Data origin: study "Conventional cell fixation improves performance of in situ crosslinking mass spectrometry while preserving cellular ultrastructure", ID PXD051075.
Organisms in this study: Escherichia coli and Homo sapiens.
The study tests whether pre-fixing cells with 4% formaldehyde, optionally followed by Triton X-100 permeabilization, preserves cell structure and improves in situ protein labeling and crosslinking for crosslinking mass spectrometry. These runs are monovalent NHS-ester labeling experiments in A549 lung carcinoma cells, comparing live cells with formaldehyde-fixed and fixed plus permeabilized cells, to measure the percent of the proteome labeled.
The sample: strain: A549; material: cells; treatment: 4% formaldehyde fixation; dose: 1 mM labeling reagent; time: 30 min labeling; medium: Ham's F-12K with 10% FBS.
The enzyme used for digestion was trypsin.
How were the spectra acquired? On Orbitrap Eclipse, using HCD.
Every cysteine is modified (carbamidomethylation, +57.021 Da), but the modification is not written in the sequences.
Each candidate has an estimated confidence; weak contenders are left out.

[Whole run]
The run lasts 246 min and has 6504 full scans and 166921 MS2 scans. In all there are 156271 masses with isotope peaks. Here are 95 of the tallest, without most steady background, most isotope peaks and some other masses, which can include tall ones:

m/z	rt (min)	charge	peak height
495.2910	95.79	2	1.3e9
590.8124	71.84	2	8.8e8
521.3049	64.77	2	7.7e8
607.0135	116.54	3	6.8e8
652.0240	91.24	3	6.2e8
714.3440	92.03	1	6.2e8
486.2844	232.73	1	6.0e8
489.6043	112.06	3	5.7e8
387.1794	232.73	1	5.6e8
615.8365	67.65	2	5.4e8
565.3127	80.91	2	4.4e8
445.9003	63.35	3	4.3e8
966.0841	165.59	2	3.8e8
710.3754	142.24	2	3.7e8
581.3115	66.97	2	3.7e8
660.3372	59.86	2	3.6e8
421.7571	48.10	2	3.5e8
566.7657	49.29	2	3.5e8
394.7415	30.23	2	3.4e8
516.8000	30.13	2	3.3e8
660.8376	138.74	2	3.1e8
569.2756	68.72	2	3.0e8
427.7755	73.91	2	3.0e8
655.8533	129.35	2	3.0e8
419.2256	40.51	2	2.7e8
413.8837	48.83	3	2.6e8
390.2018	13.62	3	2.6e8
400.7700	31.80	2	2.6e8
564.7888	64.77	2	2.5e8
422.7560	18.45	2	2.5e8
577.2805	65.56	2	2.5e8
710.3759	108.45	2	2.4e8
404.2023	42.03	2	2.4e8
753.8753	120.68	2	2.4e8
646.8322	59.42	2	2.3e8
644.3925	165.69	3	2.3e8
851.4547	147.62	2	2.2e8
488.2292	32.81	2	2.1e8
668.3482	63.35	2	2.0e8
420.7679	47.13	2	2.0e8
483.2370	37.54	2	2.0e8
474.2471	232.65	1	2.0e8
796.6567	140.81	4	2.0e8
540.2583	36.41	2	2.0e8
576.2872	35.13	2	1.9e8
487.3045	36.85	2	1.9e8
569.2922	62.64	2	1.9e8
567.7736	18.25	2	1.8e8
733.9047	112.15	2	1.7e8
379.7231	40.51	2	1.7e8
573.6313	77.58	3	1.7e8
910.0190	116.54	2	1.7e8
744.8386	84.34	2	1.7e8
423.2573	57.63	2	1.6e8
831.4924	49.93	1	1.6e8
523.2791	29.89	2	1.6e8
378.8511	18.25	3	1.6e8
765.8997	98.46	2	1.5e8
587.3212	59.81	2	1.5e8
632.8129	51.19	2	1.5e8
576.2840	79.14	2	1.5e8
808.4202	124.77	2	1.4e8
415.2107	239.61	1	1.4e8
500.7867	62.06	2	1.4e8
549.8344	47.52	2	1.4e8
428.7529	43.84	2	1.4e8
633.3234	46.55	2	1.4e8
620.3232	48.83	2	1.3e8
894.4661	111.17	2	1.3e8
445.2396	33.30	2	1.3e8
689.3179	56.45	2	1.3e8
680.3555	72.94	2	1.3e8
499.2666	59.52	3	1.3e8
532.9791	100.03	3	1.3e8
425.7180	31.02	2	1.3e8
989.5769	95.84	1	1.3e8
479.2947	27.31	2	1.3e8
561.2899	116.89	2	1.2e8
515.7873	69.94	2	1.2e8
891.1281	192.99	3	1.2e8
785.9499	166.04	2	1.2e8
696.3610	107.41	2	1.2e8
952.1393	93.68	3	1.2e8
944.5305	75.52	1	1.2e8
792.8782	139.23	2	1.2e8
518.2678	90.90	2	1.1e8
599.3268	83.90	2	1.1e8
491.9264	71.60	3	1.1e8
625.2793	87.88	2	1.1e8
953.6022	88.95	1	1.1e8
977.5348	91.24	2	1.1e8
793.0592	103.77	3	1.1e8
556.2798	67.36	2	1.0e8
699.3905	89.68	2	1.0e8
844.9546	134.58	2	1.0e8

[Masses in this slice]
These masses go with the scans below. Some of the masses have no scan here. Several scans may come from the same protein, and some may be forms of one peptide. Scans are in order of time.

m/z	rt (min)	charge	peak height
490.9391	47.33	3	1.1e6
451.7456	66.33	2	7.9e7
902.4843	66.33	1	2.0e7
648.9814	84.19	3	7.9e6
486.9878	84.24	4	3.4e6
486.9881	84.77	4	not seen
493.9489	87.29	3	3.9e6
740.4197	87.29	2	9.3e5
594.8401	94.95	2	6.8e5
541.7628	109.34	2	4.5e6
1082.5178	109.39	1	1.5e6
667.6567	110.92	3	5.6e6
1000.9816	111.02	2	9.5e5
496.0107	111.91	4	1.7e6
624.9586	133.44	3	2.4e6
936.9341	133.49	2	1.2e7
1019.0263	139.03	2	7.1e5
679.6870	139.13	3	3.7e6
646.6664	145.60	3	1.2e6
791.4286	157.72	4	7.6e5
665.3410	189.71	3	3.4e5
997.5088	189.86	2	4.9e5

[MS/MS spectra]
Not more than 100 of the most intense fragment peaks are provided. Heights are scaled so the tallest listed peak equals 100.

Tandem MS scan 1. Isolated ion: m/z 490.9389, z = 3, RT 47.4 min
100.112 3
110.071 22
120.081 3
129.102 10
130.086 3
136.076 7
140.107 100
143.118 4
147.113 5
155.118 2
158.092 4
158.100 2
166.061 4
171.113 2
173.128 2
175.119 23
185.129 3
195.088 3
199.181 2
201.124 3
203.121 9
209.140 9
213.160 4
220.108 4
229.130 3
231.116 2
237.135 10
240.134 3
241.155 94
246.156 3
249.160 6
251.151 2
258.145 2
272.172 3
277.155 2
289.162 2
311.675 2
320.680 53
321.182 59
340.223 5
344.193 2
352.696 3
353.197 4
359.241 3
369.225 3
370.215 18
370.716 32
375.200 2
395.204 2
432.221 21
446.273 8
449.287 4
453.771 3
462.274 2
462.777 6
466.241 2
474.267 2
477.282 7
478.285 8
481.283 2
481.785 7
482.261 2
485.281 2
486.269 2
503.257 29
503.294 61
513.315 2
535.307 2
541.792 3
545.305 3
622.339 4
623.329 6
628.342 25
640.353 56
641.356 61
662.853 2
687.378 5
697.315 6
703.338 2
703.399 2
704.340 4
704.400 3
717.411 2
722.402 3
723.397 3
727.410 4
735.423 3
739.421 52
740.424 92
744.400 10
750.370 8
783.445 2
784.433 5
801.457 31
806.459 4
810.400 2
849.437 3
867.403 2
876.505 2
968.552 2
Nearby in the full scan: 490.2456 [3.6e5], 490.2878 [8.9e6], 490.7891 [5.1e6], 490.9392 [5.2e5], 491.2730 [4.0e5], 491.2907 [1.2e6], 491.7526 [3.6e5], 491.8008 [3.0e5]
Peak assignments: [(175.12, "y(1) +R"), (375.20, "y(3) +AE"), (432.22, "y(4) +G"), (503.26, "y(5) +A"), (687.38, "y(6) +K(prop)"), (344.19, "y(6)²⁺"), (744.40, "y(7) +G"), (513.32, "b(5)"), (628.34, "b(6) +D"), (727.41, "b(7) +V"), (784.43, "b(8) +G"), (968.55, "b(9) +K(prop)"), (158.09, "y(1)-NH3")]
What it could be:
1. TRLAADVGK(prop)AGAER [40%]
2. other [60%]
Protein: ADP/ATP translocase 2 (SLC25A5, P05141), if the peptide is right

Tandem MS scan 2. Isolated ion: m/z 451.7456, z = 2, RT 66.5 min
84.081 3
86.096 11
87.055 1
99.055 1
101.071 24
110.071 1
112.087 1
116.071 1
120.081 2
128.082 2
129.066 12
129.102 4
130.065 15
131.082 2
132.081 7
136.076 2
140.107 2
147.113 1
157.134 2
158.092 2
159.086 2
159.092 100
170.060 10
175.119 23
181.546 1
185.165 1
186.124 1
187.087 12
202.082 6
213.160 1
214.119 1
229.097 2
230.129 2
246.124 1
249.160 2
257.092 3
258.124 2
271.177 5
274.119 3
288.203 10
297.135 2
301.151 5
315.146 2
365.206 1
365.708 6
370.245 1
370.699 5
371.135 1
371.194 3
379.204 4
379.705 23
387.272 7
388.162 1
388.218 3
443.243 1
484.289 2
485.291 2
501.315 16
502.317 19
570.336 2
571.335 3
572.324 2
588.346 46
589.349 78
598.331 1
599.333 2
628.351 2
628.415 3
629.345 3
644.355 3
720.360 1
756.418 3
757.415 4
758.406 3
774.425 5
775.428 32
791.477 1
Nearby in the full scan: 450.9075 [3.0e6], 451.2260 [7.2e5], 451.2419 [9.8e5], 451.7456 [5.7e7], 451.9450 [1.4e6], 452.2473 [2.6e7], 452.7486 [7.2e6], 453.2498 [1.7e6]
Peak assignments: [(175.12, "y(1) +R"), (288.20, "y(2) +L"), (387.27, "y(3) +V"), (501.32, "y(4) +N"), (588.35, "y(5) +S"), (774.43, "y(6) +W"), (129.07, "b(2) +GA"), (315.15, "b(3) +W"), (158.09, "y(1)-NH3"), (271.18, "y(2)-NH3"), (370.25, "y(3)-NH3"), (484.29, "y(4)-NH3"), (570.34, "y(5)-H2O"), (756.42, "y(6)-H2O"), (379.20, "y(6)-NH3²⁺"), (297.14, "b(3)-H2O"), (101.07, "a(2)"), (185.17, "int VL-CO"), (186.12, "int NV-CO"), (202.08, "int SN"), (213.16, "int VL"), (214.12, "int NV"), (230.13, "int AW-CO"), (246.12, "int WS-CO"), (258.12, "int AW"), (274.12, "int WS"), (301.15, "int SNV"), (388.16, "int WSN"), (86.10, "immonium L/I"), (87.06, "immonium N"), (112.09, "immonium R-NH3"), (159.09, "immonium W")]
What it could be:
1. GAWSNVLR [99%]
Protein: ADP/ATP translocase 2 (SLC25A5, P05141) (or a close relative)

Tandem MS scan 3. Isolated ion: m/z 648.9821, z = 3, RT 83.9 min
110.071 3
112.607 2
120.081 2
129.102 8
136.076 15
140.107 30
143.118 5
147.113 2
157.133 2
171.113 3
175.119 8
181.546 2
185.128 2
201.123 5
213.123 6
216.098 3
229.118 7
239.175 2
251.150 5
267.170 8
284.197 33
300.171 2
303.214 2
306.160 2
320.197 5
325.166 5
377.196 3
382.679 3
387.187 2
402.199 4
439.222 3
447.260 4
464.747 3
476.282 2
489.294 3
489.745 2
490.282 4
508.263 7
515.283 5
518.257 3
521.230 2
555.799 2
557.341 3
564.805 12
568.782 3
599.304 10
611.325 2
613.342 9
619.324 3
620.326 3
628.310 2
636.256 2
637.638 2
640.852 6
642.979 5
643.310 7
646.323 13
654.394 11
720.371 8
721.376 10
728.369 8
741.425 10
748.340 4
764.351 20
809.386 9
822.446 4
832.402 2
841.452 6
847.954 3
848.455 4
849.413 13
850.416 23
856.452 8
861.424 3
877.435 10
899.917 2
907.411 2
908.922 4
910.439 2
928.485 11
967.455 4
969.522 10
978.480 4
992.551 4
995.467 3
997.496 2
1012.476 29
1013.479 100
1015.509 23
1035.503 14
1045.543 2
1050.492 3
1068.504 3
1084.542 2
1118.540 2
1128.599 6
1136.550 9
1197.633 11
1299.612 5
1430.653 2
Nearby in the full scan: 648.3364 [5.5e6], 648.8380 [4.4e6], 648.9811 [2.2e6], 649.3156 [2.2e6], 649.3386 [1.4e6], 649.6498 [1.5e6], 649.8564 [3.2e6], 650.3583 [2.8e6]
Peak assignments: [(147.11, "y(1) +K"), (303.21, "y(2) +R"), (489.29, "y(3) +W"), (325.17, "y(4)²⁺ +C"), (764.35, "y(5) +D"), (382.68, "y(5)²⁺"), (877.44, "y(6) +L"), (439.22, "y(6)²⁺"), (978.48, "y(7) +T"), (489.75, "y(7)²⁺"), (1035.50, "y(8) +G"), (518.26, "y(8)²⁺"), (1136.55, "y(9) +T"), (568.78, "y(9)²⁺"), (1299.61, "y(10) +Y"), (1430.65, "y(11) +M"), (908.92, "y(15)²⁺"), (402.20, "b(4)"), (515.28, "b(5) +I"), (646.32, "b(6) +M"), (809.39, "b(7) +Y"), (910.44, "b(8) +T"), (967.46, "b(9) +G"), (1068.50, "b(10) +T"), (899.92, "b(15)²⁺"), (129.10, "y(1)-H2O"), (1118.54, "y(9)-H2O"), (628.31, "b(6)-H2O"), (1050.49, "b(10)-H2O"), (642.98, "parent-H2O³⁺"), (643.31, "parent-NH3³⁺"), (387.19, "int GTDI"), (136.08, "immonium Y")]
What it could be:
1. KGTDIMYTGTLDCWRK [99%]
Protein: ADP/ATP translocase 2 (SLC25A5, P05141)
Looks chimeric with: GLLSSLDHTSIR (2+, m/z 649.86): b(2) 171.11, y(1) 175.12, b(3) 284.20, y(4) 476.28, y(5) 613.34, y(6) 728.37, y(7) 841.45, y(8) 928.49, y(10) 1128.60

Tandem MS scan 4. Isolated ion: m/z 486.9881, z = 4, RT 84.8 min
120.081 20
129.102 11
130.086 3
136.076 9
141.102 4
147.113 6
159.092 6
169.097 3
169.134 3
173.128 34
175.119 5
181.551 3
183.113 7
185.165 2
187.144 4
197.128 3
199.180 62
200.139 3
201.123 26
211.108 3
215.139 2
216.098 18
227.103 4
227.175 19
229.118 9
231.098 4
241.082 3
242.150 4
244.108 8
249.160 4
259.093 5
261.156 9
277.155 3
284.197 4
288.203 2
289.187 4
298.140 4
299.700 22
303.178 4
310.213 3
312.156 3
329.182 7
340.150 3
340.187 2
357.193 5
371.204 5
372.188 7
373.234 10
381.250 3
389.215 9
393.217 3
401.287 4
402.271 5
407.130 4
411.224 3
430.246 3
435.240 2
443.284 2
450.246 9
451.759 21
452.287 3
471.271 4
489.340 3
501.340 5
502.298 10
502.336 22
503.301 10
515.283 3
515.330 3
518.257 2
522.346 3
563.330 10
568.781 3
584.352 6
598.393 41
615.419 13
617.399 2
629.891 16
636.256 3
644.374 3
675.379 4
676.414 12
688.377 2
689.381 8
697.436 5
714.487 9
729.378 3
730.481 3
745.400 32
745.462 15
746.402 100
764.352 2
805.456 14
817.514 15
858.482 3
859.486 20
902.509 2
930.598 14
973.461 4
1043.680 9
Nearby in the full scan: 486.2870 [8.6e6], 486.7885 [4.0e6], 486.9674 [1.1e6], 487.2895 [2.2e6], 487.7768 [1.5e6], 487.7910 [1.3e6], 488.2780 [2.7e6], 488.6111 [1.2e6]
Same neutral mass as scan 3, in a different charge state. Recurring here: that scan's b(5), y(1), y(5), y(8)²⁺ and y(9)²⁺.
Peak assignments: [(147.11, "y(1) +K"), (764.35, "y(5)"), (518.26, "y(8)²⁺ +GTL"), (568.78, "y(9)²⁺ +T"), (515.28, "b(5)"), (129.10, "y(1)-H2O"), (130.09, "y(1)-NH3"), (169.10, "b(2)-NH3"), (136.08, "immonium Y"), (159.09, "immonium W")]
What it could be:
1. KGTDIMYTGTLDCWRK [90%]
Protein: ADP/ATP translocase 2 (SLC25A5, P05141)
Looks chimeric with: LLGWIQNK (2+, m/z 486.29): b(2) 227.18, y(2) 261.16, b(3) 284.20, y(3) 389.22, y(4) 502.30, y(5) 688.38, y(6) 745.40, y(7) 858.48

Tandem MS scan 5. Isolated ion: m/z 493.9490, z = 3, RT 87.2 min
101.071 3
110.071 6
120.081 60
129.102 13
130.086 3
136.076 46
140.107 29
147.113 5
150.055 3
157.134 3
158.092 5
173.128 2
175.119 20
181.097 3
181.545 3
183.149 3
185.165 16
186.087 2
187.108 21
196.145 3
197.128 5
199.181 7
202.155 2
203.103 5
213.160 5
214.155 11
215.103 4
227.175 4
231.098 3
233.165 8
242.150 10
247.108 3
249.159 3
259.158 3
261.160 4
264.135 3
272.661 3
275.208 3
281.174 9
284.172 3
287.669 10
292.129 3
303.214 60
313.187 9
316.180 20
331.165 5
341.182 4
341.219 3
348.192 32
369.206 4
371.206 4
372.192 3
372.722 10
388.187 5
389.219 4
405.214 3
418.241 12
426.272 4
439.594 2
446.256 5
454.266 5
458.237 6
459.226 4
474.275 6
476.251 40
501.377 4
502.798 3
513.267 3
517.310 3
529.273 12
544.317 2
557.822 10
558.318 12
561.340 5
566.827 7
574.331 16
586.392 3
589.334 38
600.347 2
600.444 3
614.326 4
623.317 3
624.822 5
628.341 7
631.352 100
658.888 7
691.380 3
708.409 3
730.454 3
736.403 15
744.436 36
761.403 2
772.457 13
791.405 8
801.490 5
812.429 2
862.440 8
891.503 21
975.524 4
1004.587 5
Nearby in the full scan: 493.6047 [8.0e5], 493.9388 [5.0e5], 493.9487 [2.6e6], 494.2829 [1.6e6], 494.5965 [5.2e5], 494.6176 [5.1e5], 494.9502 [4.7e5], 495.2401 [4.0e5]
Peak assignments: [(175.12, "y(1) +R"), (303.21, "y(2) +K"), (418.24, "y(3) +D"), (517.31, "y(4) +V"), (259.16, "y(4)²⁺"), (574.33, "y(5) +G"), (287.67, "y(5)²⁺"), (631.35, "y(6) +G"), (316.18, "y(6)²⁺"), (744.44, "y(7) +L"), (372.72, "y(7)²⁺"), (891.50, "y(8) +F"), (446.26, "y(8)²⁺"), (1004.59, "y(9) +I"), (502.80, "y(9)²⁺"), (566.83, "y(10)²⁺ +Q"), (658.89, "y(11)²⁺ +K(prop)"), (439.59, "y(11)³⁺"), (348.19, "b(2) +YK(prop)"), (476.25, "b(3) +Q"), (589.33, "b(4) +I"), (736.40, "b(5) +F"), (158.09, "y(1)-NH3"), (614.33, "y(6)-NH3"), (557.82, "y(10)-H2O²⁺"), (558.32, "y(10)-NH3²⁺"), (331.17, "b(2)-NH3"), (458.24, "b(3)-H2O"), (459.23, "b(3)-NH3"), (561.34, "a(4)"), (708.41, "a(5)"), (187.11, "int VD-CO"), (214.16, "int QI-CO"), (215.10, "int VD"), (233.17, "int IF-CO"), (242.15, "int QI"), (261.16, "int IF"), (313.19, "int K(prop)Q"), (389.22, "int QIF"), (426.27, "int K(prop)QI"), (101.07, "immonium Q"), (120.08, "immonium F"), (136.08, "immonium Y")]
What it could be:
1. YK(prop)QIFLGGVDKR [85%]
2. other [15%]
Protein: ADP/ATP translocase 2 (SLC25A5, P05141)

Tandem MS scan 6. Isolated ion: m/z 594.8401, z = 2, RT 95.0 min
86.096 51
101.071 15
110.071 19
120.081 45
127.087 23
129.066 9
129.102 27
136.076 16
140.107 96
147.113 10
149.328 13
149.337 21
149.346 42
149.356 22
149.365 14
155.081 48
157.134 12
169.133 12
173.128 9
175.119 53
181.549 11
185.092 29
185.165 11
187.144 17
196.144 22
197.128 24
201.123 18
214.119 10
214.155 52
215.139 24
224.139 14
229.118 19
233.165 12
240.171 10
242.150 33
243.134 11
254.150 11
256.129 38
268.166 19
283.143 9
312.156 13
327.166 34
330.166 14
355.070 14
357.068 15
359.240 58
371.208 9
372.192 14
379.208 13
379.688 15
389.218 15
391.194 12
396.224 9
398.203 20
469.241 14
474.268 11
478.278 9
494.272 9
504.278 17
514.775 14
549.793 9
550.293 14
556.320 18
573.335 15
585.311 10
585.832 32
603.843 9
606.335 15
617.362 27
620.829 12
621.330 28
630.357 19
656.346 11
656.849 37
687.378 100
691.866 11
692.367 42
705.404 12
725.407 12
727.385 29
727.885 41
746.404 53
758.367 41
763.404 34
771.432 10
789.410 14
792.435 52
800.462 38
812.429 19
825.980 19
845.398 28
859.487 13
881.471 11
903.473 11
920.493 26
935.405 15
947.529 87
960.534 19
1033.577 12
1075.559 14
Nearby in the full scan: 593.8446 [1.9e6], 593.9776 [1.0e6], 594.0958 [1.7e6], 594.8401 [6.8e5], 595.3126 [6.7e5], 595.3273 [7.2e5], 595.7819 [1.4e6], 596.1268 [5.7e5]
Peak assignments: [(175.12, "y(1) +R"), (359.24, "y(2) +K(prop)"), (474.27, "y(3) +D"), (573.34, "y(4) +V"), (630.36, "y(5) +G"), (687.38, "y(6) +G"), (800.46, "y(7) +L"), (947.53, "y(8) +F"), (242.15, "b(2) +QI"), (389.22, "b(3) +F"), (224.14, "b(2)-H2O"), (371.21, "b(3)-H2O"), (372.19, "b(3)-NH3"), (812.43, "b(8)-H2O"), (101.07, "a(1)"), (214.16, "a(2)"), (585.83, "parent-H2O²⁺"), (214.12, "int GGV"), (86.10, "immonium L/I"), (120.08, "immonium F")]
What it could be:
1. QIFLGGVDK(prop)R [90%]
Protein: ADP/ATP translocase 2 (SLC25A5, P05141)

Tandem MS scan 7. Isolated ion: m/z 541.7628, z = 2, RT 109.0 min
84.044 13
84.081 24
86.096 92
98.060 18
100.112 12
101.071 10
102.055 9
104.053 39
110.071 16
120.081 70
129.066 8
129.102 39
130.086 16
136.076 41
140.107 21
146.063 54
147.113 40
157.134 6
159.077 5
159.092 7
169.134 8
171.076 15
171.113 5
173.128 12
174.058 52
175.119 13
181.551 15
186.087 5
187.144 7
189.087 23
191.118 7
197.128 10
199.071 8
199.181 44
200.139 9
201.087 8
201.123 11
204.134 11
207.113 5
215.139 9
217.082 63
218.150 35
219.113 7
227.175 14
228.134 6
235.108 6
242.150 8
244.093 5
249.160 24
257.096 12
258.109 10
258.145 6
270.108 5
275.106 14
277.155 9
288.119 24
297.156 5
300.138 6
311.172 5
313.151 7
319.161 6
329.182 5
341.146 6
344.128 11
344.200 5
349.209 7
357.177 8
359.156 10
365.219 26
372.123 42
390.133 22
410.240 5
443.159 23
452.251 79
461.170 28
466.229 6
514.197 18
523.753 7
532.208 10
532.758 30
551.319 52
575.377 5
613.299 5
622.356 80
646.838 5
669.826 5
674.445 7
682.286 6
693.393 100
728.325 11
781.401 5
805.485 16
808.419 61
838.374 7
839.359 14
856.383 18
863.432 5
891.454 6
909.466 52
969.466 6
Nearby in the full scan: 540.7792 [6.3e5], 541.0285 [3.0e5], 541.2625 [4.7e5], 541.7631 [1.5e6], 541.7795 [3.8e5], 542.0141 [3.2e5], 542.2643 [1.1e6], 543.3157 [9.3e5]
Peak assignments: [(147.11, "y(1) +K"), (218.15, "y(2) +A"), (365.22, "y(3) +F"), (452.25, "y(4) +S"), (551.32, "y(5) +V"), (622.36, "y(6) +A"), (693.39, "y(7) +A"), (808.42, "y(8) +D"), (909.47, "y(9) +T"), (174.06, "b(1) +(ac)-M"), (275.11, "b(2) +T"), (390.13, "b(3) +D"), (461.17, "b(4) +A"), (532.21, "b(5) +A"), (129.10, "y(1)-H2O"), (130.09, "y(1)-NH3"), (200.14, "y(2)-H2O"), (201.12, "y(2)-NH3"), (891.45, "y(9)-H2O"), (257.10, "b(2)-H2O"), (372.12, "b(3)-H2O"), (443.16, "b(4)-H2O"), (514.20, "b(5)-H2O"), (146.06, "a(1)"), (532.76, "parent-H2O²⁺"), (171.11, "int AV"), (189.09, "int TD-CO"), (191.12, "int FA-CO"), (199.07, "int TD-H2O"), (207.11, "int SF-CO"), (217.08, "int TD"), (219.11, "int FA"), (235.11, "int SF"), (242.15, "int AAV"), (258.11, "int DAA"), (258.15, "int AVS"), (270.11, "int TDA-H2O"), (288.12, "int TDA"), (329.18, "int AAVS"), (357.18, "int DAAV"), (359.16, "int TDAA"), (84.08, "immonium K-NH3"), (104.05, "immonium M"), (120.08, "immonium F")]
What it could be:
1. (ac)-MTDAAVSFAK [99%]
Protein: ADP/ATP translocase 2 (SLC25A5, P05141)

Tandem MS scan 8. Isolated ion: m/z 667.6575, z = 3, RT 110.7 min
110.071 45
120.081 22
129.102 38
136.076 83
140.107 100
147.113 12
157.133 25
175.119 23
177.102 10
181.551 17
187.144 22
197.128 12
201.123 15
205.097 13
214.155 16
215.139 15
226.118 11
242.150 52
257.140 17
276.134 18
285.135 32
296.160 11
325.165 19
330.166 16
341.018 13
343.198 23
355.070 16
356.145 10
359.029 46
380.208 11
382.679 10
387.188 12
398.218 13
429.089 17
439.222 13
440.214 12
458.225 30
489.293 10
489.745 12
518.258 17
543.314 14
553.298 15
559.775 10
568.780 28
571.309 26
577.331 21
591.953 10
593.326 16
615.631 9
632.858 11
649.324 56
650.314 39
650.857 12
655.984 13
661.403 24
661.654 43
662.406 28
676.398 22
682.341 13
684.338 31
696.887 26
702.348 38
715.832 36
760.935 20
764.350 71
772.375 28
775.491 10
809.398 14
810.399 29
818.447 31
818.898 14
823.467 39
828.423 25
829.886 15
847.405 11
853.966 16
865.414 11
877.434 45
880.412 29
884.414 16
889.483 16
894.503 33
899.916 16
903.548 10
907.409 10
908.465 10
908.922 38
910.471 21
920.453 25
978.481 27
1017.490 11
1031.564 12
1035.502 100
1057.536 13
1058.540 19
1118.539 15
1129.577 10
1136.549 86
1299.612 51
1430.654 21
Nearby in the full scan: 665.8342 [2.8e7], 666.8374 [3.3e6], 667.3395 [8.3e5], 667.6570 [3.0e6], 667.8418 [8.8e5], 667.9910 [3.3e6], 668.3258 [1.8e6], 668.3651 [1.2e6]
Relative to scan 3, the neutral mass is about 56.03 Da heavier. Shared peaks include that scan's y(7)²⁺, y(8), y(8)²⁺, y(9), y(9)²⁺, y(10), y(11) and y(15)²⁺. Shifted by that mass: that scan's b(4) to 458.23, b(5) to 571.31, b(6) to 702.35, b(7) to 865.41.
Peak assignments: [(147.11, "y(1) +K"), (489.29, "y(3) +WR"), (649.32, "y(4) +C"), (325.17, "y(4)²⁺"), (764.35, "y(5) +D"), (382.68, "y(5)²⁺"), (877.43, "y(6) +L"), (439.22, "y(6)²⁺"), (978.48, "y(7) +T"), (489.75, "y(7)²⁺"), (1035.50, "y(8) +G"), (518.26, "y(8)²⁺"), (1136.55, "y(9) +T"), (568.78, "y(9)²⁺"), (1299.61, "y(10) +Y"), (650.31, "y(10)²⁺"), (1430.65, "y(11) +M"), (715.83, "y(11)²⁺"), (772.38, "y(12)²⁺ +I"), (829.89, "y(13)²⁺ +D"), (880.41, "y(14)²⁺ +T"), (908.92, "y(15)²⁺ +G"), (242.15, "b(2) +(prop)-KG"), (343.20, "b(3) +T"), (458.23, "b(4) +D"), (571.31, "b(5) +I"), (702.35, "b(6) +M"), (865.41, "b(7) +Y"), (129.10, "y(1)-H2O"), (1017.49, "y(8)-H2O"), (1118.54, "y(9)-H2O"), (559.78, "y(9)-H2O²⁺"), (899.92, "y(15)-H2O²⁺"), (440.21, "b(4)-H2O"), (553.30, "b(5)-H2O"), (684.34, "b(6)-H2O"), (847.41, "b(7)-H2O"), (157.13, "a(1)"), (214.16, "a(2)"), (543.31, "a(5)"), (661.65, "parent-H2O³⁺"), (187.14, "int TL-CO"), (197.13, "int TL-H2O"), (215.14, "int TL"), (330.17, "int TDI"), (387.19, "int GTDI"), (136.08, "immonium Y")]
What it could be:
1. (prop)-KGTDIMYTGTLDCWRK [65%]
2. K(prop)GTDIMYTGTLDCWRK [25%]
Protein: ADP/ATP translocase 2 (SLC25A5, P05141)

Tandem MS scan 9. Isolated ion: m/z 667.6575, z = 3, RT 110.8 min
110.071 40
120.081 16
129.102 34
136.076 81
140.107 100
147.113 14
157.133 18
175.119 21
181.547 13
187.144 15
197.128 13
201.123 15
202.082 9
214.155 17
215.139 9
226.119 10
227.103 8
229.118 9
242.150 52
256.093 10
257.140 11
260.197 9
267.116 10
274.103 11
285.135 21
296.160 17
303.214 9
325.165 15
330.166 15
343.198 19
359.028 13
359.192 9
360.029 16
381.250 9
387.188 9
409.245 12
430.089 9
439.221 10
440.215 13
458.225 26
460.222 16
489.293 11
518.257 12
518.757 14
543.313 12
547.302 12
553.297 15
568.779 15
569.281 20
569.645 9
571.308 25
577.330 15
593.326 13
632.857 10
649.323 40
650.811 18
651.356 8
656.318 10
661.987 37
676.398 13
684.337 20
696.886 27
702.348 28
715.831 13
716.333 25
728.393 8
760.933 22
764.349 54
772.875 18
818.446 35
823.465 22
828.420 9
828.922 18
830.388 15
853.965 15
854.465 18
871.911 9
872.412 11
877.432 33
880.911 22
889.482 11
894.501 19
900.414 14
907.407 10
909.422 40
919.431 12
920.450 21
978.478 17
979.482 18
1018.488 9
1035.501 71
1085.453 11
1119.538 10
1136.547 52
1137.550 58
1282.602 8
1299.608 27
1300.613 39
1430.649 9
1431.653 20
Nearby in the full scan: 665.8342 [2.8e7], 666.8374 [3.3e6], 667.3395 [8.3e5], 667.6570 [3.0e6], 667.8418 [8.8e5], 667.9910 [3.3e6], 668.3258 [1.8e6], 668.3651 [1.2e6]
Against scan 3, this peptide measures about 56.03 Da heavier. Recurring here: scan 3's y(6)²⁺, y(7), y(8), y(8)²⁺, y(9), y(9)²⁺, y(10) and y(11). Moved by the same mass: scan 3's b(4) to 458.23, b(5) to 571.31, b(6) to 702.35.
Peak assignments: [(147.11, "y(1) +K"), (303.21, "y(2) +R"), (489.29, "y(3) +W"), (649.32, "y(4) +C"), (325.17, "y(4)²⁺"), (764.35, "y(5) +D"), (877.43, "y(6) +L"), (439.22, "y(6)²⁺"), (978.48, "y(7) +T"), (1035.50, "y(8) +G"), (518.26, "y(8)²⁺"), (1136.55, "y(9) +T"), (568.78, "y(9)²⁺"), (1299.61, "y(10) +Y"), (1430.65, "y(11) +M"), (715.83, "y(11)²⁺"), (242.15, "b(2) +K(prop)G"), (343.20, "b(3) +T"), (458.23, "b(4) +D"), (571.31, "b(5) +I"), (702.35, "b(6) +M"), (129.10, "y(1)-H2O"), (900.41, "y(15)-NH3²⁺"), (440.22, "b(4)-H2O"), (553.30, "b(5)-H2O"), (684.34, "b(6)-H2O"), (157.13, "a(1)"), (214.16, "a(2)"), (543.31, "a(5)"), (661.99, "parent-NH3³⁺"), (187.14, "int TL-CO"), (197.13, "int TL-H2O"), (201.12, "int DI-CO"), (215.14, "int TL"), (229.12, "int DI"), (256.09, "int GTD-H2O"), (274.10, "int GTD"), (330.17, "int TDI"), (387.19, "int GTDI"), (136.08, "immonium Y"), (518.76, "y(8)²⁺ M+1"), (569.28, "y(9)²⁺ M+1"), (979.48, "y(7) M+1"), (1137.55, "y(9) M+1"), (1300.61, "y(10) M+1")]
What it could be:
1. K(prop)GTDIMYTGTLDCWRK [75%]
2. (prop)-KGTDIMYTGTLDCWRK [10%]
Protein: ADP/ATP translocase 2 (SLC25A5, P05141)

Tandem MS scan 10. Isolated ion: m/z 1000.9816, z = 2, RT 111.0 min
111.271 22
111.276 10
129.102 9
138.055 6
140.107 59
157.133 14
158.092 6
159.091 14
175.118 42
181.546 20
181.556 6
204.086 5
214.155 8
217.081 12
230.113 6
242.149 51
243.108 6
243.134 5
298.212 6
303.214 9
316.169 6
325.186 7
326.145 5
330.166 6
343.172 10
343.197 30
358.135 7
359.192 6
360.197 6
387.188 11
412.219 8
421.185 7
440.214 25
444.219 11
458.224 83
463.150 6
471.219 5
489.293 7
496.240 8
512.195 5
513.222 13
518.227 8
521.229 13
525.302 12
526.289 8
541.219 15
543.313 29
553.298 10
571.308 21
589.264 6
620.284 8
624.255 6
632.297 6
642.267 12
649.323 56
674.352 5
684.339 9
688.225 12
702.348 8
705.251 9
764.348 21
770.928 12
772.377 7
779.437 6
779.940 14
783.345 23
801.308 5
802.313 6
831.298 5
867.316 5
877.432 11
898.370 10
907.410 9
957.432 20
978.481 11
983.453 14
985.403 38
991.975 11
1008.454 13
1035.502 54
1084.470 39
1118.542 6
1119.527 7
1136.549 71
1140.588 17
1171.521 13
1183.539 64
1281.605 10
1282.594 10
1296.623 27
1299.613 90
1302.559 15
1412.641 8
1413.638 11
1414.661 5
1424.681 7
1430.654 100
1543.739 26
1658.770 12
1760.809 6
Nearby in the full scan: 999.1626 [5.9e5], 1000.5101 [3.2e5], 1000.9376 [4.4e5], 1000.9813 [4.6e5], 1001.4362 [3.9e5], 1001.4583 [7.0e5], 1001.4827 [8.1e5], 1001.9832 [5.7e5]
Against scan 3, this peptide measures about 56.02 Da heavier. The peaks in common include that scan's y(3), y(5), y(6), y(7), y(8), y(9), y(10) and y(11). Moved by the same mass: scan 3's b(4) to 458.22, b(5) to 571.31, b(6) to 702.35.
Peak assignments: [(303.21, "y(2) +RK"), (489.29, "y(3) +W"), (649.32, "y(4) +C"), (764.35, "y(5) +D"), (877.43, "y(6) +L"), (978.48, "y(7) +T"), (1035.50, "y(8) +G"), (1136.55, "y(9) +T"), (1299.61, "y(10) +Y"), (1430.65, "y(11) +M"), (1543.74, "y(12) +I"), (772.38, "y(12)²⁺"), (1658.77, "y(13) +D"), (242.15, "b(2) +K(prop)G"), (343.20, "b(3) +T"), (458.22, "b(4) +D"), (571.31, "b(5) +I"), (702.35, "b(6) +M"), (129.10, "y(1)-H2O"), (632.30, "y(4)-NH3"), (1118.54, "y(9)-H2O"), (1119.53, "y(9)-NH3"), (1281.61, "y(10)-H2O"), (1282.59, "y(10)-NH3"), (1412.64, "y(11)-H2O"), (1413.64, "y(11)-NH3"), (325.19, "b(3)-H2O"), (440.21, "b(4)-H2O"), (553.30, "b(5)-H2O"), (684.34, "b(6)-H2O"), (157.13, "a(1)"), (214.16, "a(2)"), (543.31, "a(5)"), (674.35, "a(6)"), (991.98, "parent-H2O²⁺"), (217.08, "int TD"), (330.17, "int TDI"), (387.19, "int GTDI"), (159.09, "immonium W")]
What it could be:
1. K(prop)GTDIMYTGTLDCWRK [85%]
2. other [15%]
Protein: ADP/ATP translocase 2 (SLC25A5, P05141)

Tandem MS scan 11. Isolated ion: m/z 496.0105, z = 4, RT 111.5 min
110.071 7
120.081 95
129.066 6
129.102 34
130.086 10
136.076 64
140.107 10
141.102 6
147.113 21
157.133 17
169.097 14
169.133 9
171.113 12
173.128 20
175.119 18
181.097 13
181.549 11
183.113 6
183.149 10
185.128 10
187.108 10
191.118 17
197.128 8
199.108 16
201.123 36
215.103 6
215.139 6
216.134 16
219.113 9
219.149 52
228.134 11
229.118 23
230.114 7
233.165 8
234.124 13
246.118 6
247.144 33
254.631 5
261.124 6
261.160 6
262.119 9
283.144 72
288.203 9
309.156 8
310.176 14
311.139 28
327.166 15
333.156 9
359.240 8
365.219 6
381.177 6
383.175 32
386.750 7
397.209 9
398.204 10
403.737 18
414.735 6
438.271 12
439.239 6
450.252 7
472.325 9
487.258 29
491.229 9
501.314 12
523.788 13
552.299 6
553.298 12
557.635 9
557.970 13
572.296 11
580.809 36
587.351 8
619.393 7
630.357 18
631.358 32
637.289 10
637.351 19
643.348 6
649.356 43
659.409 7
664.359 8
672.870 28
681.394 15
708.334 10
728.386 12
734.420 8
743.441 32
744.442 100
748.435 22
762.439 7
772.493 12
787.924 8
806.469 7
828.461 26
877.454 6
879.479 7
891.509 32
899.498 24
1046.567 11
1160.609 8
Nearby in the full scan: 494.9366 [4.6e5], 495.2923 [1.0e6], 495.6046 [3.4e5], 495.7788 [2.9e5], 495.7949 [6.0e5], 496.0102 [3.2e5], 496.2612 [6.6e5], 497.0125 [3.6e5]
Peak assignments: [(147.11, "y(1) +K"), (310.18, "y(2) +Y"), (438.27, "y(3) +K"), (553.30, "y(4) +D"), (681.39, "y(5) +K"), (828.46, "y(6) +F"), (414.74, "y(6)²⁺"), (899.50, "y(7) +A"), (450.25, "y(7)²⁺"), (1046.57, "y(8) +F"), (523.79, "y(8)²⁺"), (1160.61, "y(9) +N"), (580.81, "y(9)²⁺"), (637.35, "y(10)²⁺ +L"), (672.87, "y(11)²⁺ +A"), (557.64, "y(14)³⁺ +PTQ"), (311.14, "b(2) +YF"), (708.33, "b(6)"), (129.10, "y(1)-H2O"), (130.09, "y(1)-NH3"), (572.30, "y(9)-NH3²⁺"), (728.39, "y(12)-NH3²⁺"), (491.23, "b(4)-H2O"), (283.14, "a(2)"), (309.16, "int PTQ-H2O"), (327.17, "int PTQ"), (333.16, "int NFA"), (398.20, "int PTQA"), (120.08, "immonium F"), (136.08, "immonium Y"), (557.97, "y(14)³⁺ M+1")]
What it could be:
1. YFPTQALNFAFKDKYK [99%]
Protein: ADP/ATP translocase 2 (SLC25A5, P05141) (or a close relative)

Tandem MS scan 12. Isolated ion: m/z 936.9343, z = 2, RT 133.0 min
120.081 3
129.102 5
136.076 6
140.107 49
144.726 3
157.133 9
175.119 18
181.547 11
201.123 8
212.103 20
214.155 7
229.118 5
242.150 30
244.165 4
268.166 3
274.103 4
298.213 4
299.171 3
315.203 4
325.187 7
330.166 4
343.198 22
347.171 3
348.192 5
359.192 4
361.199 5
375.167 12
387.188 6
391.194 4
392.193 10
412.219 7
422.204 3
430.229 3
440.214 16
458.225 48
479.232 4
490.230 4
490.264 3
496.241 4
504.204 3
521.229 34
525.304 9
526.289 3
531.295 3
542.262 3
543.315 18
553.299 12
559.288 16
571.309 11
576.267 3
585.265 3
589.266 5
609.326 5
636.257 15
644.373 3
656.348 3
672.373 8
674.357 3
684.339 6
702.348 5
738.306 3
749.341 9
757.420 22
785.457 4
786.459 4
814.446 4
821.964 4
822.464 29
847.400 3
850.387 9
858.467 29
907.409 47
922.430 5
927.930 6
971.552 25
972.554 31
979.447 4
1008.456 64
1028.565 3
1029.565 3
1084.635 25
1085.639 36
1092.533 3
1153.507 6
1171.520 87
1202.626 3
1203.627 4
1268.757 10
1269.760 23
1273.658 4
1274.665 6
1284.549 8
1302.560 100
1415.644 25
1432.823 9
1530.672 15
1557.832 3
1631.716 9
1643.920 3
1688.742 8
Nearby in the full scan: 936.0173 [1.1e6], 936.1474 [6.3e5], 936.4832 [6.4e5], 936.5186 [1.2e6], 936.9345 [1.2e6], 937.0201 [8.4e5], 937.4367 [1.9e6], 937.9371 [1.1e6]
Compared with scan 10, the neutral mass is about 128.09 Da lighter. Recurring here: scan 10's b(2), b(3), b(4), b(5) and b(6). Shifted by that mass: that scan's y(2) to 175.12 (y(1) here), y(3) to 361.20 (y(2) here), y(4) to 521.23 (y(3) here), y(5) to 636.26 (y(4) here), y(6) to 749.34 (y(5) here).
Peak assignments: [(175.12, "y(1) +R"), (361.20, "y(2) +W"), (521.23, "y(3) +C"), (636.26, "y(4) +D"), (749.34, "y(5) +L"), (850.39, "y(6) +T"), (907.41, "y(7) +G"), (1008.46, "y(8) +T"), (1171.52, "y(9) +Y"), (1302.56, "y(10) +M"), (1415.64, "y(11) +I"), (1530.67, "y(12) +D"), (1631.72, "y(13) +T"), (1688.74, "y(14) +G"), (242.15, "b(2) +K(prop)G"), (343.20, "b(3) +T"), (458.23, "b(4) +D"), (571.31, "b(5) +I"), (702.35, "b(6) +M"), (504.20, "y(3)-NH3"), (1153.51, "y(9)-H2O"), (1284.55, "y(10)-H2O"), (325.19, "b(3)-H2O"), (440.21, "b(4)-H2O"), (553.30, "b(5)-H2O"), (684.34, "b(6)-H2O"), (847.40, "b(7)-H2O"), (157.13, "a(1)"), (214.16, "a(2)"), (315.20, "a(3)"), (430.23, "a(4)"), (543.32, "a(5)"), (674.36, "a(6)"), (927.93, "parent-H2O²⁺"), (201.12, "int DI-CO"), (229.12, "int DI"), (274.10, "int GTD"), (330.17, "int TDI"), (387.19, "int GTDI"), (136.08, "immonium Y")]
What it could be:
1. K(prop)GTDIMYTGTLDCWR [90%]
Protein: ADP/ATP translocase 2 (SLC25A5, P05141)

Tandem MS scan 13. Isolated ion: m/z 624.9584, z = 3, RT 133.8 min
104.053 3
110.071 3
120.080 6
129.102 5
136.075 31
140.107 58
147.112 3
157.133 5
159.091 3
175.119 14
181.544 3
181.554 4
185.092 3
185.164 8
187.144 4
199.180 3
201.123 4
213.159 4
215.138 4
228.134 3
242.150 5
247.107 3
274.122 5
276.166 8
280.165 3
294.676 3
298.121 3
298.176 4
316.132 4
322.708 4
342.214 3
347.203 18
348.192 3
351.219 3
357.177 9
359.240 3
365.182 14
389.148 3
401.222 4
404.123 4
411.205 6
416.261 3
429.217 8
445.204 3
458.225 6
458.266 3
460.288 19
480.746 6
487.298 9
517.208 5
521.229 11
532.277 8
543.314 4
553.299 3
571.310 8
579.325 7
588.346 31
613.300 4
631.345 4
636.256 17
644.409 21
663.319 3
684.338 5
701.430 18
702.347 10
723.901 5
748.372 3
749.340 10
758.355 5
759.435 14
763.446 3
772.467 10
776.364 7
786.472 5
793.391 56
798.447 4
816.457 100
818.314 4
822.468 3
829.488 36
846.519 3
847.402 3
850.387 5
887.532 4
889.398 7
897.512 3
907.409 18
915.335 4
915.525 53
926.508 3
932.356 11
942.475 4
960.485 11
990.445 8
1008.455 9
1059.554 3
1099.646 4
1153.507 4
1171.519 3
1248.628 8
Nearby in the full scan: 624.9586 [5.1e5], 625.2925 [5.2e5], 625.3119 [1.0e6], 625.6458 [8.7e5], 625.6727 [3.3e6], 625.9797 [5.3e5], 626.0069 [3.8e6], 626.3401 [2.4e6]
Same neutral mass as scan 12, in a different charge state. Shared peaks include that scan's y(1), y(3), y(4), y(5), y(6), y(7), y(8) and y(9).
Peak assignments: [(175.12, "y(1) +R"), (521.23, "y(3) +CW"), (636.26, "y(4) +D"), (749.34, "y(5) +L"), (850.39, "y(6) +T"), (907.41, "y(7) +G"), (1008.46, "y(8) +T"), (1171.52, "y(9) +Y"), (242.15, "b(2) +K(prop)G"), (458.23, "b(4) +TD"), (571.31, "b(5) +I"), (702.35, "b(6) +M"), (889.40, "y(7)-H2O"), (445.20, "y(7)-H2O²⁺"), (990.45, "y(8)-H2O"), (1153.51, "y(9)-H2O"), (553.30, "b(5)-H2O"), (684.34, "b(6)-H2O"), (847.40, "b(7)-H2O"), (157.13, "a(1)"), (543.31, "a(5)"), (389.15, "int LDC"), (104.05, "immonium M"), (136.08, "immonium Y"), (159.09, "immonium W")]
What it could be:
1. K(prop)GTDIMYTGTLDCWR [85%]
2. other [15%]
Protein: ADP/ATP translocase 2 (SLC25A5, P05141)

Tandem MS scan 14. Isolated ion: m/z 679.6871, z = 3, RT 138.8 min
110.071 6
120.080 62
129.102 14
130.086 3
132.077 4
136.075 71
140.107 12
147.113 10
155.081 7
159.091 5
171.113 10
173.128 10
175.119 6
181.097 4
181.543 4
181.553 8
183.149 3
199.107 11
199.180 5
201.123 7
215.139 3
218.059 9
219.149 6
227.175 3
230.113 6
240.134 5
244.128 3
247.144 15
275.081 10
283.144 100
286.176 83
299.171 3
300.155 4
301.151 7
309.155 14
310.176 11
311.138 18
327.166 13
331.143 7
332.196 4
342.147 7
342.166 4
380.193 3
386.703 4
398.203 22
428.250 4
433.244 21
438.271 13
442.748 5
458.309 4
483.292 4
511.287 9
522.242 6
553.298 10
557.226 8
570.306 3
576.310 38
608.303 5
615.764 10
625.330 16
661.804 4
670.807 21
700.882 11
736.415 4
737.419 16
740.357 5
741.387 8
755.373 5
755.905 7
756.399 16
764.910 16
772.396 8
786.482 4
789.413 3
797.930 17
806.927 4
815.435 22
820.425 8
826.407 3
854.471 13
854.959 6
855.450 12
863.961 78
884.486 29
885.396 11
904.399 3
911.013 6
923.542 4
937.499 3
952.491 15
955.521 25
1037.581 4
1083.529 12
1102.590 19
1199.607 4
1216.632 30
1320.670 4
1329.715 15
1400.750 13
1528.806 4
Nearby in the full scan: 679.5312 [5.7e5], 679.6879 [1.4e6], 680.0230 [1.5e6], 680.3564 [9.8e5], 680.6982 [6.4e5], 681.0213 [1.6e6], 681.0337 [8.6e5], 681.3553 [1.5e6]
Against scan 11, the neutral mass is about 56.03 Da heavier. Recurring here: scan 11's b(2), y(1), y(2), y(3) and y(4). Shifted by that mass, divided by the ion's charge: scan 11's y(5) to 737.42, y(6) to 884.49, y(6)²⁺ to 442.75, y(7) to 955.52, y(8) to 1102.59.
Peak assignments: [(147.11, "y(1) +K"), (310.18, "y(2) +Y"), (438.27, "y(3) +K"), (553.30, "y(4) +D"), (737.42, "y(5) +K(prop)"), (884.49, "y(6) +F"), (442.75, "y(6)²⁺"), (955.52, "y(7) +A"), (1102.59, "y(8) +F"), (1216.63, "y(9) +N"), (1329.72, "y(10) +L"), (1400.75, "y(11) +A"), (700.88, "y(11)²⁺"), (1528.81, "y(12) +Q"), (764.91, "y(12)²⁺"), (815.44, "y(13)²⁺ +T"), (863.96, "y(14)²⁺ +P"), (576.31, "y(14)³⁺"), (937.50, "y(15)²⁺ +F"), (625.33, "y(15)³⁺"), (311.14, "b(2) +YF"), (129.10, "y(1)-H2O"), (130.09, "y(1)-NH3"), (1199.61, "y(9)-NH3"), (755.91, "y(12)-H2O²⁺"), (756.40, "y(12)-NH3²⁺"), (806.93, "y(13)-NH3²⁺"), (854.96, "y(14)-H2O²⁺"), (283.14, "a(2)"), (380.19, "a(3)"), (171.11, "int PT-CO"), (181.10, "int PT-H2O"), (199.11, "int PT"), (230.11, "int TQ"), (244.13, "int DK"), (299.17, "int ALN"), (300.16, "int K(prop)D"), (301.15, "int TQA"), (309.16, "int PTQ-H2O"), (327.17, "int PTQ"), (332.20, "int FK(prop)"), (398.20, "int PTQA"), (428.25, "int K(prop)DK"), (511.29, "int PTQAL"), (120.08, "immonium F"), (136.08, "immonium Y")]
What it could be:
1. YFPTQALNFAFK(prop)DKYK [90%]
Protein: ADP/ATP translocase 2 (SLC25A5, P05141) (or a close relative)

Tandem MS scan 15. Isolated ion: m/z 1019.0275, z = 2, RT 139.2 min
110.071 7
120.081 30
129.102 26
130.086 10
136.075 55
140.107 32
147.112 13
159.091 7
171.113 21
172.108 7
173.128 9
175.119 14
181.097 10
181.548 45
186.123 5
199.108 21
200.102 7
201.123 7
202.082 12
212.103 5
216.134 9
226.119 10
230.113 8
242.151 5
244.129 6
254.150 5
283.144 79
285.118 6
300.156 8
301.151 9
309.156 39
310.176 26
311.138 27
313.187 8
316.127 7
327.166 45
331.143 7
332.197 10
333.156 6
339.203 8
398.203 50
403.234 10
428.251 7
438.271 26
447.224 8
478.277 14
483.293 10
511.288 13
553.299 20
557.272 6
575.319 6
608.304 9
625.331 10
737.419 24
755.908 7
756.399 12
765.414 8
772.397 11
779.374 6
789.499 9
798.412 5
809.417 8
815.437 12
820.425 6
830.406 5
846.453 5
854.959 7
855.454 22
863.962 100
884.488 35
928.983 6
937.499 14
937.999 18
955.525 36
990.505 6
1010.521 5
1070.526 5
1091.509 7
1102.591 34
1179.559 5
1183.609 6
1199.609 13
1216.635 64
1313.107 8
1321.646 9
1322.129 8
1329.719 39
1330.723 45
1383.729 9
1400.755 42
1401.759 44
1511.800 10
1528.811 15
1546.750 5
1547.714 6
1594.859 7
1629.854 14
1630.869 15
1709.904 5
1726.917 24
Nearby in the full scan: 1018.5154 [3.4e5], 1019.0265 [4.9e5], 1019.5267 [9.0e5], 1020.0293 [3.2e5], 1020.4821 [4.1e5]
The same neutral mass as scan 14, in a different charge state and at about the same time. Shared peaks include that scan's y(8), y(9), y(10), y(11), y(12), y(13)²⁺, y(14)²⁺ and y(15)²⁺.
Peak assignments: [(147.11, "y(1) +K"), (310.18, "y(2) +Y"), (438.27, "y(3) +K"), (553.30, "y(4) +D"), (737.42, "y(5) +K(prop)"), (884.49, "y(6) +F"), (955.53, "y(7) +A"), (1102.59, "y(8) +F"), (1216.64, "y(9) +N"), (1329.72, "y(10) +L"), (1400.76, "y(11) +A"), (1528.81, "y(12) +Q"), (1629.85, "y(13) +T"), (815.44, "y(13)²⁺"), (1726.92, "y(14) +P"), (863.96, "y(14)²⁺"), (937.50, "y(15)²⁺ +F"), (311.14, "b(2) +YF"), (129.10, "y(1)-H2O"), (130.09, "y(1)-NH3"), (1199.61, "y(9)-NH3"), (1383.73, "y(11)-NH3"), (1511.80, "y(12)-NH3"), (755.91, "y(12)-H2O²⁺"), (756.40, "y(12)-NH3²⁺"), (1709.90, "y(14)-NH3"), (854.96, "y(14)-H2O²⁺"), (928.98, "y(15)-NH3²⁺"), (283.14, "a(2)"), (1010.52, "parent-NH3²⁺"), (171.11, "int PT-CO"), (172.11, "int QA-CO"), (181.10, "int PT-H2O"), (199.11, "int PT"), (200.10, "int QA"), (212.10, "int TQ-H2O"), (216.13, "int DK-CO"), (230.11, "int TQ"), (244.13, "int DK"), (300.16, "int K(prop)D"), (301.15, "int TQA"), (309.16, "int PTQ-H2O"), (313.19, "int QAL"), (327.17, "int PTQ"), (332.20, "int FK(prop)"), (333.16, "int NFA"), (398.20, "int PTQA"), (403.23, "int AFK(prop)"), (428.25, "int K(prop)DK"), (447.22, "int FK(prop)D"), (511.29, "int PTQAL"), (575.32, "int FK(prop)DK"), (625.33, "int PTQALN"), (120.08, "immonium F"), (136.08, "immonium Y"), (938.00, "y(15)²⁺ M+1"), (1330.72, "y(10) M+1"), (1401.76, "y(11) M+1"), (1630.87, "y(13) M+1")]
What it could be:
1. YFPTQALNFAFK(prop)DKYK [90%]
Protein: ADP/ATP translocase 2 (SLC25A5, P05141) (or a close relative)

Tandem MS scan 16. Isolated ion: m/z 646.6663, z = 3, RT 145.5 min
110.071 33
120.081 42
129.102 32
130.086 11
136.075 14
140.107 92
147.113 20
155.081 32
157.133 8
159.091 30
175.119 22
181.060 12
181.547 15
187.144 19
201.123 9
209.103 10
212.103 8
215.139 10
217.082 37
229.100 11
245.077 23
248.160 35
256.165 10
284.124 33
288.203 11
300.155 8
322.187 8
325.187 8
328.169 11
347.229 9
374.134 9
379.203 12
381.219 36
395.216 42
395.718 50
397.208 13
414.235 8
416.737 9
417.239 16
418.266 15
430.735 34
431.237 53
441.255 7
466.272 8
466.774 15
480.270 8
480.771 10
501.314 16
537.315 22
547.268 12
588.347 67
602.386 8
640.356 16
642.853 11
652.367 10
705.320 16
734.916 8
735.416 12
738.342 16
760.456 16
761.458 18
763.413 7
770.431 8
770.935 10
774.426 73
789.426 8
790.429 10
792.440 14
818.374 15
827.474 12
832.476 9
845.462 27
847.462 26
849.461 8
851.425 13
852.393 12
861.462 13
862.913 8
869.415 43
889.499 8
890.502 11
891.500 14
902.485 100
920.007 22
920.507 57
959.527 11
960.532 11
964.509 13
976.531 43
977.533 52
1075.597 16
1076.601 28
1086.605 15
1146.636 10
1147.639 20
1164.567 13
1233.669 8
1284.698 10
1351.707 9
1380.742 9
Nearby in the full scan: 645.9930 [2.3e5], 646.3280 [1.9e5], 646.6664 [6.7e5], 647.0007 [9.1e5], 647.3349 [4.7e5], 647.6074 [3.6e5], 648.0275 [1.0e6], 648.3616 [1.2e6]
Relative to scan 2, this peptide measures about 1035.50 Da heavier. Recurring here: scan 2's y(1), y(2), y(4), y(5) and y(6). Moved by the same mass: that scan's b(2) to 1164.57 (b(11) here).
Peak assignments: [(175.12, "y(1) +R"), (288.20, "y(2) +L"), (501.31, "y(4) +NV"), (588.35, "y(5) +S"), (774.43, "y(6) +W"), (845.46, "y(7) +A"), (902.49, "y(8) +G"), (1086.61, "y(9) +K(prop)"), (1233.67, "y(10) +F"), (1380.74, "y(11) +F"), (847.46, "y(15)²⁺"), (245.08, "b(2) +DE"), (705.32, "b(7)"), (852.39, "b(8) +F"), (547.27, "b(10)²⁺ +K(prop)G"), (1164.57, "b(11) +A"), (379.20, "y(6)-NH3²⁺"), (217.08, "a(2)"), (414.24, "int SNVL"), (120.08, "immonium F"), (159.09, "immonium W")]
What it could be:
1. DEGGKAFFK(prop)GAWSNVLR [90%]
Protein: ADP/ATP translocase 2 (SLC25A5, P05141) (or a close relative)

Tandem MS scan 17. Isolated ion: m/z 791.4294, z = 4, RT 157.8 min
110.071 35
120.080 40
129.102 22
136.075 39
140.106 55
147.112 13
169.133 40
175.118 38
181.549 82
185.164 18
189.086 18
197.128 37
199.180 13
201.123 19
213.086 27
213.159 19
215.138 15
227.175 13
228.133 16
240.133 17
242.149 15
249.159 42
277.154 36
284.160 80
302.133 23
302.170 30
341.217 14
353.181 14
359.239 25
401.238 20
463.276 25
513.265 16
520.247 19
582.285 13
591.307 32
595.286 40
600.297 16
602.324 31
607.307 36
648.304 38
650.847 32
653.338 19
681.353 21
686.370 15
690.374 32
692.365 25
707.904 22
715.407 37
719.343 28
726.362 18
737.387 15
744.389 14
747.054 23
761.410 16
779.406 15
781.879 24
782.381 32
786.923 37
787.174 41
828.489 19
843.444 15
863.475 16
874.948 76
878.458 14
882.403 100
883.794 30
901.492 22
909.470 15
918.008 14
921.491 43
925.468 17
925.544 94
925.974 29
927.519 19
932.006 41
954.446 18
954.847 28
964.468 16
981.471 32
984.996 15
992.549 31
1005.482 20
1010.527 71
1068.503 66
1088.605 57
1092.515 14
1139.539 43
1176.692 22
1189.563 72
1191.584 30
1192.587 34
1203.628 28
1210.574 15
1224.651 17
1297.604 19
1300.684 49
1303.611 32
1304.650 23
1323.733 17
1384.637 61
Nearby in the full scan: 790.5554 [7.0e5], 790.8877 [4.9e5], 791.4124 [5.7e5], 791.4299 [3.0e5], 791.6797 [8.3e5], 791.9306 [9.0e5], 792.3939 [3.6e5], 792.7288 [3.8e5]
Peak assignments: [(175.12, "y(1) +R"), (359.24, "y(3) +AL"), (602.32, "y(5) +QD"), (715.41, "y(6) +L"), (828.49, "y(7) +L"), (925.54, "y(8) +P"), (463.28, "y(8)²⁺"), (1088.61, "y(9) +Y"), (1203.63, "y(10) +D"), (1300.68, "y(11) +P"), (650.85, "y(11)²⁺"), (874.95, "y(15)²⁺"), (925.47, "y(16)²⁺ +T"), (883.79, "y(22)³⁺"), (921.49, "y(23)³⁺ +L"), (189.09, "b(2) +ST"), (302.17, "b(3) +L"), (401.24, "b(4) +V"), (1176.69, "b(10)"), (707.90, "b(12)²⁺ +HT"), (863.48, "b(15)²⁺ +PVD"), (932.01, "b(16)²⁺ +H"), (692.37, "b(18)³⁺ +PD"), (1224.65, "b(21)²⁺ +YPL"), (985.00, "y(17)-H2O²⁺"), (284.16, "b(3)-H2O"), (786.92, "parent-H2O⁴⁺"), (787.17, "parent-NH3⁴⁺"), (110.07, "immonium H"), (136.08, "immonium Y"), (925.97, "y(16)²⁺ M+1")]
What it could be:
1. STLVLHDLLK(prop)HTPVDHPDYPLLQDALR [85%]
2. other [15%]
Protein: Active breakpoint cluster region-related protein (ABR, Q12979)

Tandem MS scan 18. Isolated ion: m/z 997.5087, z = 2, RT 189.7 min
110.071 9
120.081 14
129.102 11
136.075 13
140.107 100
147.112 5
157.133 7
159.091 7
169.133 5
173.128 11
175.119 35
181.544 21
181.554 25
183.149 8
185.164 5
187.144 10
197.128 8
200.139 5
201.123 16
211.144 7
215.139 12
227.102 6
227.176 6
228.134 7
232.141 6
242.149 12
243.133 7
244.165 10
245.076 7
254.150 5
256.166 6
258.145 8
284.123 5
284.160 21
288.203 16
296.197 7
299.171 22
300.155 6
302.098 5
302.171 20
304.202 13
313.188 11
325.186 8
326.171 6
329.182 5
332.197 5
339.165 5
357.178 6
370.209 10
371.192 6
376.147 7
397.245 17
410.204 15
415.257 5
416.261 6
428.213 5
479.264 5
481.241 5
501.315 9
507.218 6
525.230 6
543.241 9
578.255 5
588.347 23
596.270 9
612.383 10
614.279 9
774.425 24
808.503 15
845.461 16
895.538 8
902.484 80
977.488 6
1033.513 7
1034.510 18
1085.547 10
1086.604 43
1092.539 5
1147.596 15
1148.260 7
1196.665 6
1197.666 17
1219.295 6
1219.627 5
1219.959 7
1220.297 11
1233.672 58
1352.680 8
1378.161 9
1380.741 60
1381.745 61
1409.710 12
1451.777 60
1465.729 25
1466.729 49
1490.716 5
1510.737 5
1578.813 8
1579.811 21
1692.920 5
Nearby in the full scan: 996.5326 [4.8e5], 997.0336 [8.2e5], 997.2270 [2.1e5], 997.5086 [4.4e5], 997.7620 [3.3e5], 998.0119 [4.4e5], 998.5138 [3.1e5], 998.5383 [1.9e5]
Relative to scan 16, the neutral mass is about 56.03 Da heavier. The peaks in common include scan 16's y(4), y(5), y(6), y(7), y(8), y(9), y(10) and y(11).
Peak assignments: [(175.12, "y(1) +R"), (288.20, "y(2) +L"), (501.32, "y(4) +NV"), (588.35, "y(5) +S"), (774.43, "y(6) +W"), (845.46, "y(7) +A"), (902.48, "y(8) +G"), (1086.60, "y(9) +K(prop)"), (1233.67, "y(10) +F"), (1380.74, "y(11) +F"), (1451.78, "y(12) +A"), (1692.92, "y(14) +GK(prop)"), (245.08, "b(2) +DE"), (302.10, "b(3) +G"), (543.24, "b(5) +GK(prop)"), (614.28, "b(6) +A"), (1092.54, "b(9) +FFK(prop)"), (525.23, "b(5)-H2O"), (596.27, "b(6)-H2O"), (299.17, "int GGK(prop)"), (313.19, "int GK(prop)A"), (370.21, "int GGK(prop)A"), (428.21, "int EGGK(prop)"), (479.26, "int FFK(prop)"), (120.08, "immonium F"), (159.09, "immonium W"), (1381.75, "y(11) M+1")]
What it could be:
1. DEGGK(prop)AFFK(prop)GAWSNVLR [90%]
Protein: ADP/ATP translocase 2 (SLC25A5, P05141) (or a close relative)

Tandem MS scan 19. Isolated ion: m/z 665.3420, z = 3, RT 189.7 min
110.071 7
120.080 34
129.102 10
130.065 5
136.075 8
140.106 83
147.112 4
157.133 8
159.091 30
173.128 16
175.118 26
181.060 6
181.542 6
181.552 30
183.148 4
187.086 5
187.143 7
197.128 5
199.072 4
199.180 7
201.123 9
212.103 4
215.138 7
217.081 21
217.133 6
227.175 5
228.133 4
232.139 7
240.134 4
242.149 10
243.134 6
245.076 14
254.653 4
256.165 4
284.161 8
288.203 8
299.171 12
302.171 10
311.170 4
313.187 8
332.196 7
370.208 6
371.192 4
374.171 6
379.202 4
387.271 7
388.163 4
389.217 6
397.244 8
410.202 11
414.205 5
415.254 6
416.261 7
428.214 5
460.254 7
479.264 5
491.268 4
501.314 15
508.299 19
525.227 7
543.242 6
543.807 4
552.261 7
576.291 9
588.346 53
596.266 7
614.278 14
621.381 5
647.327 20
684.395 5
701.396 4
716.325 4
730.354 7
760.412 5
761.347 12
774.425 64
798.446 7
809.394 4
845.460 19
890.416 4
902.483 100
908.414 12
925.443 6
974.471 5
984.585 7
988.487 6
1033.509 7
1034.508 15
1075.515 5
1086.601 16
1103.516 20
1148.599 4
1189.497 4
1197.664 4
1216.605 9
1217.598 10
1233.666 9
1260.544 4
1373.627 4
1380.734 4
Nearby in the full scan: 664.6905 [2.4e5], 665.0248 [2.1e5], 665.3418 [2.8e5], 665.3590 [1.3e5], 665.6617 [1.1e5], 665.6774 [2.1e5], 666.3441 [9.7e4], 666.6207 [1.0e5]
Same neutral mass as scan 18, at another charge and at about the same time. The peaks in common include scan 18's y(4), y(5), y(6), y(7), y(8), y(9), y(10) and y(11).
Peak assignments: [(175.12, "y(1) +R"), (288.20, "y(2) +L"), (387.27, "y(3) +V"), (501.31, "y(4) +N"), (588.35, "y(5) +S"), (774.43, "y(6) +W"), (845.46, "y(7) +A"), (902.48, "y(8) +G"), (1086.60, "y(9) +K(prop)"), (543.81, "y(9)²⁺"), (1233.67, "y(10) +F"), (1380.73, "y(11) +F"), (245.08, "b(2) +DE"), (543.24, "b(5) +GGK(prop)"), (614.28, "b(6) +A"), (761.35, "b(7) +F"), (908.41, "b(8) +F"), (379.20, "y(6)-NH3²⁺"), (525.23, "b(5)-H2O"), (596.27, "b(6)-H2O"), (1075.52, "b(9)-NH3"), (217.08, "a(2)"), (242.15, "int GK(prop)"), (256.17, "int K(prop)A"), (299.17, "int GGK(prop)"), (313.19, "int GK(prop)A"), (332.20, "int FK(prop)"), (370.21, "int GGK(prop)A"), (388.16, "int WSN"), (389.22, "int FK(prop)G"), (428.21, "int EGGK(prop)"), (460.25, "int GK(prop)AF"), (479.26, "int FFK(prop)"), (120.08, "immonium F"), (159.09, "immonium W")]
What it could be:
1. DEGGK(prop)AFFK(prop)GAWSNVLR [90%]
Protein: ADP/ATP translocase 2 (SLC25A5, P05141) (or a close relative)

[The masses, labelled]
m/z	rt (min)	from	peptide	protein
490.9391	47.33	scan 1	TRLAADVGK(prop)AGAER (only a guess)	SLC25A5, if the peptide is right
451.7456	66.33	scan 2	GAWSNVLR	SLC25A5 (or a close relative)
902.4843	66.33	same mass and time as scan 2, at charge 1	GAWSNVLR	SLC25A5 (or a close relative)
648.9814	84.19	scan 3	KGTDIMYTGTLDCWRK	SLC25A5
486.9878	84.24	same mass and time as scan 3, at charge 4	KGTDIMYTGTLDCWRK	SLC25A5
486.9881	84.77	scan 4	KGTDIMYTGTLDCWRK	SLC25A5
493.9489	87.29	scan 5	YK(prop)QIFLGGVDKR	SLC25A5
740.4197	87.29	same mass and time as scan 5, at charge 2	YK(prop)QIFLGGVDKR	SLC25A5
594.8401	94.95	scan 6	QIFLGGVDK(prop)R	SLC25A5
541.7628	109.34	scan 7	(ac)-MTDAAVSFAK	SLC25A5
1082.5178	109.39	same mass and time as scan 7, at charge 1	(ac)-MTDAAVSFAK	SLC25A5
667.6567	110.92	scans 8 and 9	K(prop)GTDIMYTGTLDCWRK (site uncertain)	SLC25A5
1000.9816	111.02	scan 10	K(prop)GTDIMYTGTLDCWRK	SLC25A5
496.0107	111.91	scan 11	YFPTQALNFAFKDKYK	SLC25A5 (or a close relative)
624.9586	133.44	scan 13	K(prop)GTDIMYTGTLDCWR	SLC25A5
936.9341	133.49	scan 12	K(prop)GTDIMYTGTLDCWR	SLC25A5
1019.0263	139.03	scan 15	YFPTQALNFAFK(prop)DKYK	SLC25A5 (or a close relative)
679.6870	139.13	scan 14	YFPTQALNFAFK(prop)DKYK	SLC25A5 (or a close relative)
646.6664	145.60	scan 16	DEGGKAFFK(prop)GAWSNVLR	SLC25A5 (or a close relative)
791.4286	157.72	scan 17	STLVLHDLLK(prop)HTPVDHPDYPLLQDALR	ABR
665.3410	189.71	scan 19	DEGGK(prop)AFFK(prop)GAWSNVLR	SLC25A5 (or a close relative)
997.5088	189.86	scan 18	DEGGK(prop)AFFK(prop)GAWSNVLR	SLC25A5 (or a close relative)

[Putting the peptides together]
- Scans 2, 3, 4, 5, 6, 7, 8, 9, 10, 11, 12, 13, 14, 15, 16, 18 and 19: 8 peptides of ADP/ATP translocase 2 (SLC25A5, P05141). These scans cover residues 1-10, 81-106, 245-260 and 264-280 of its 298 residues. 3 of the peptides could also come from a close relative. Scan 1 may belong here too.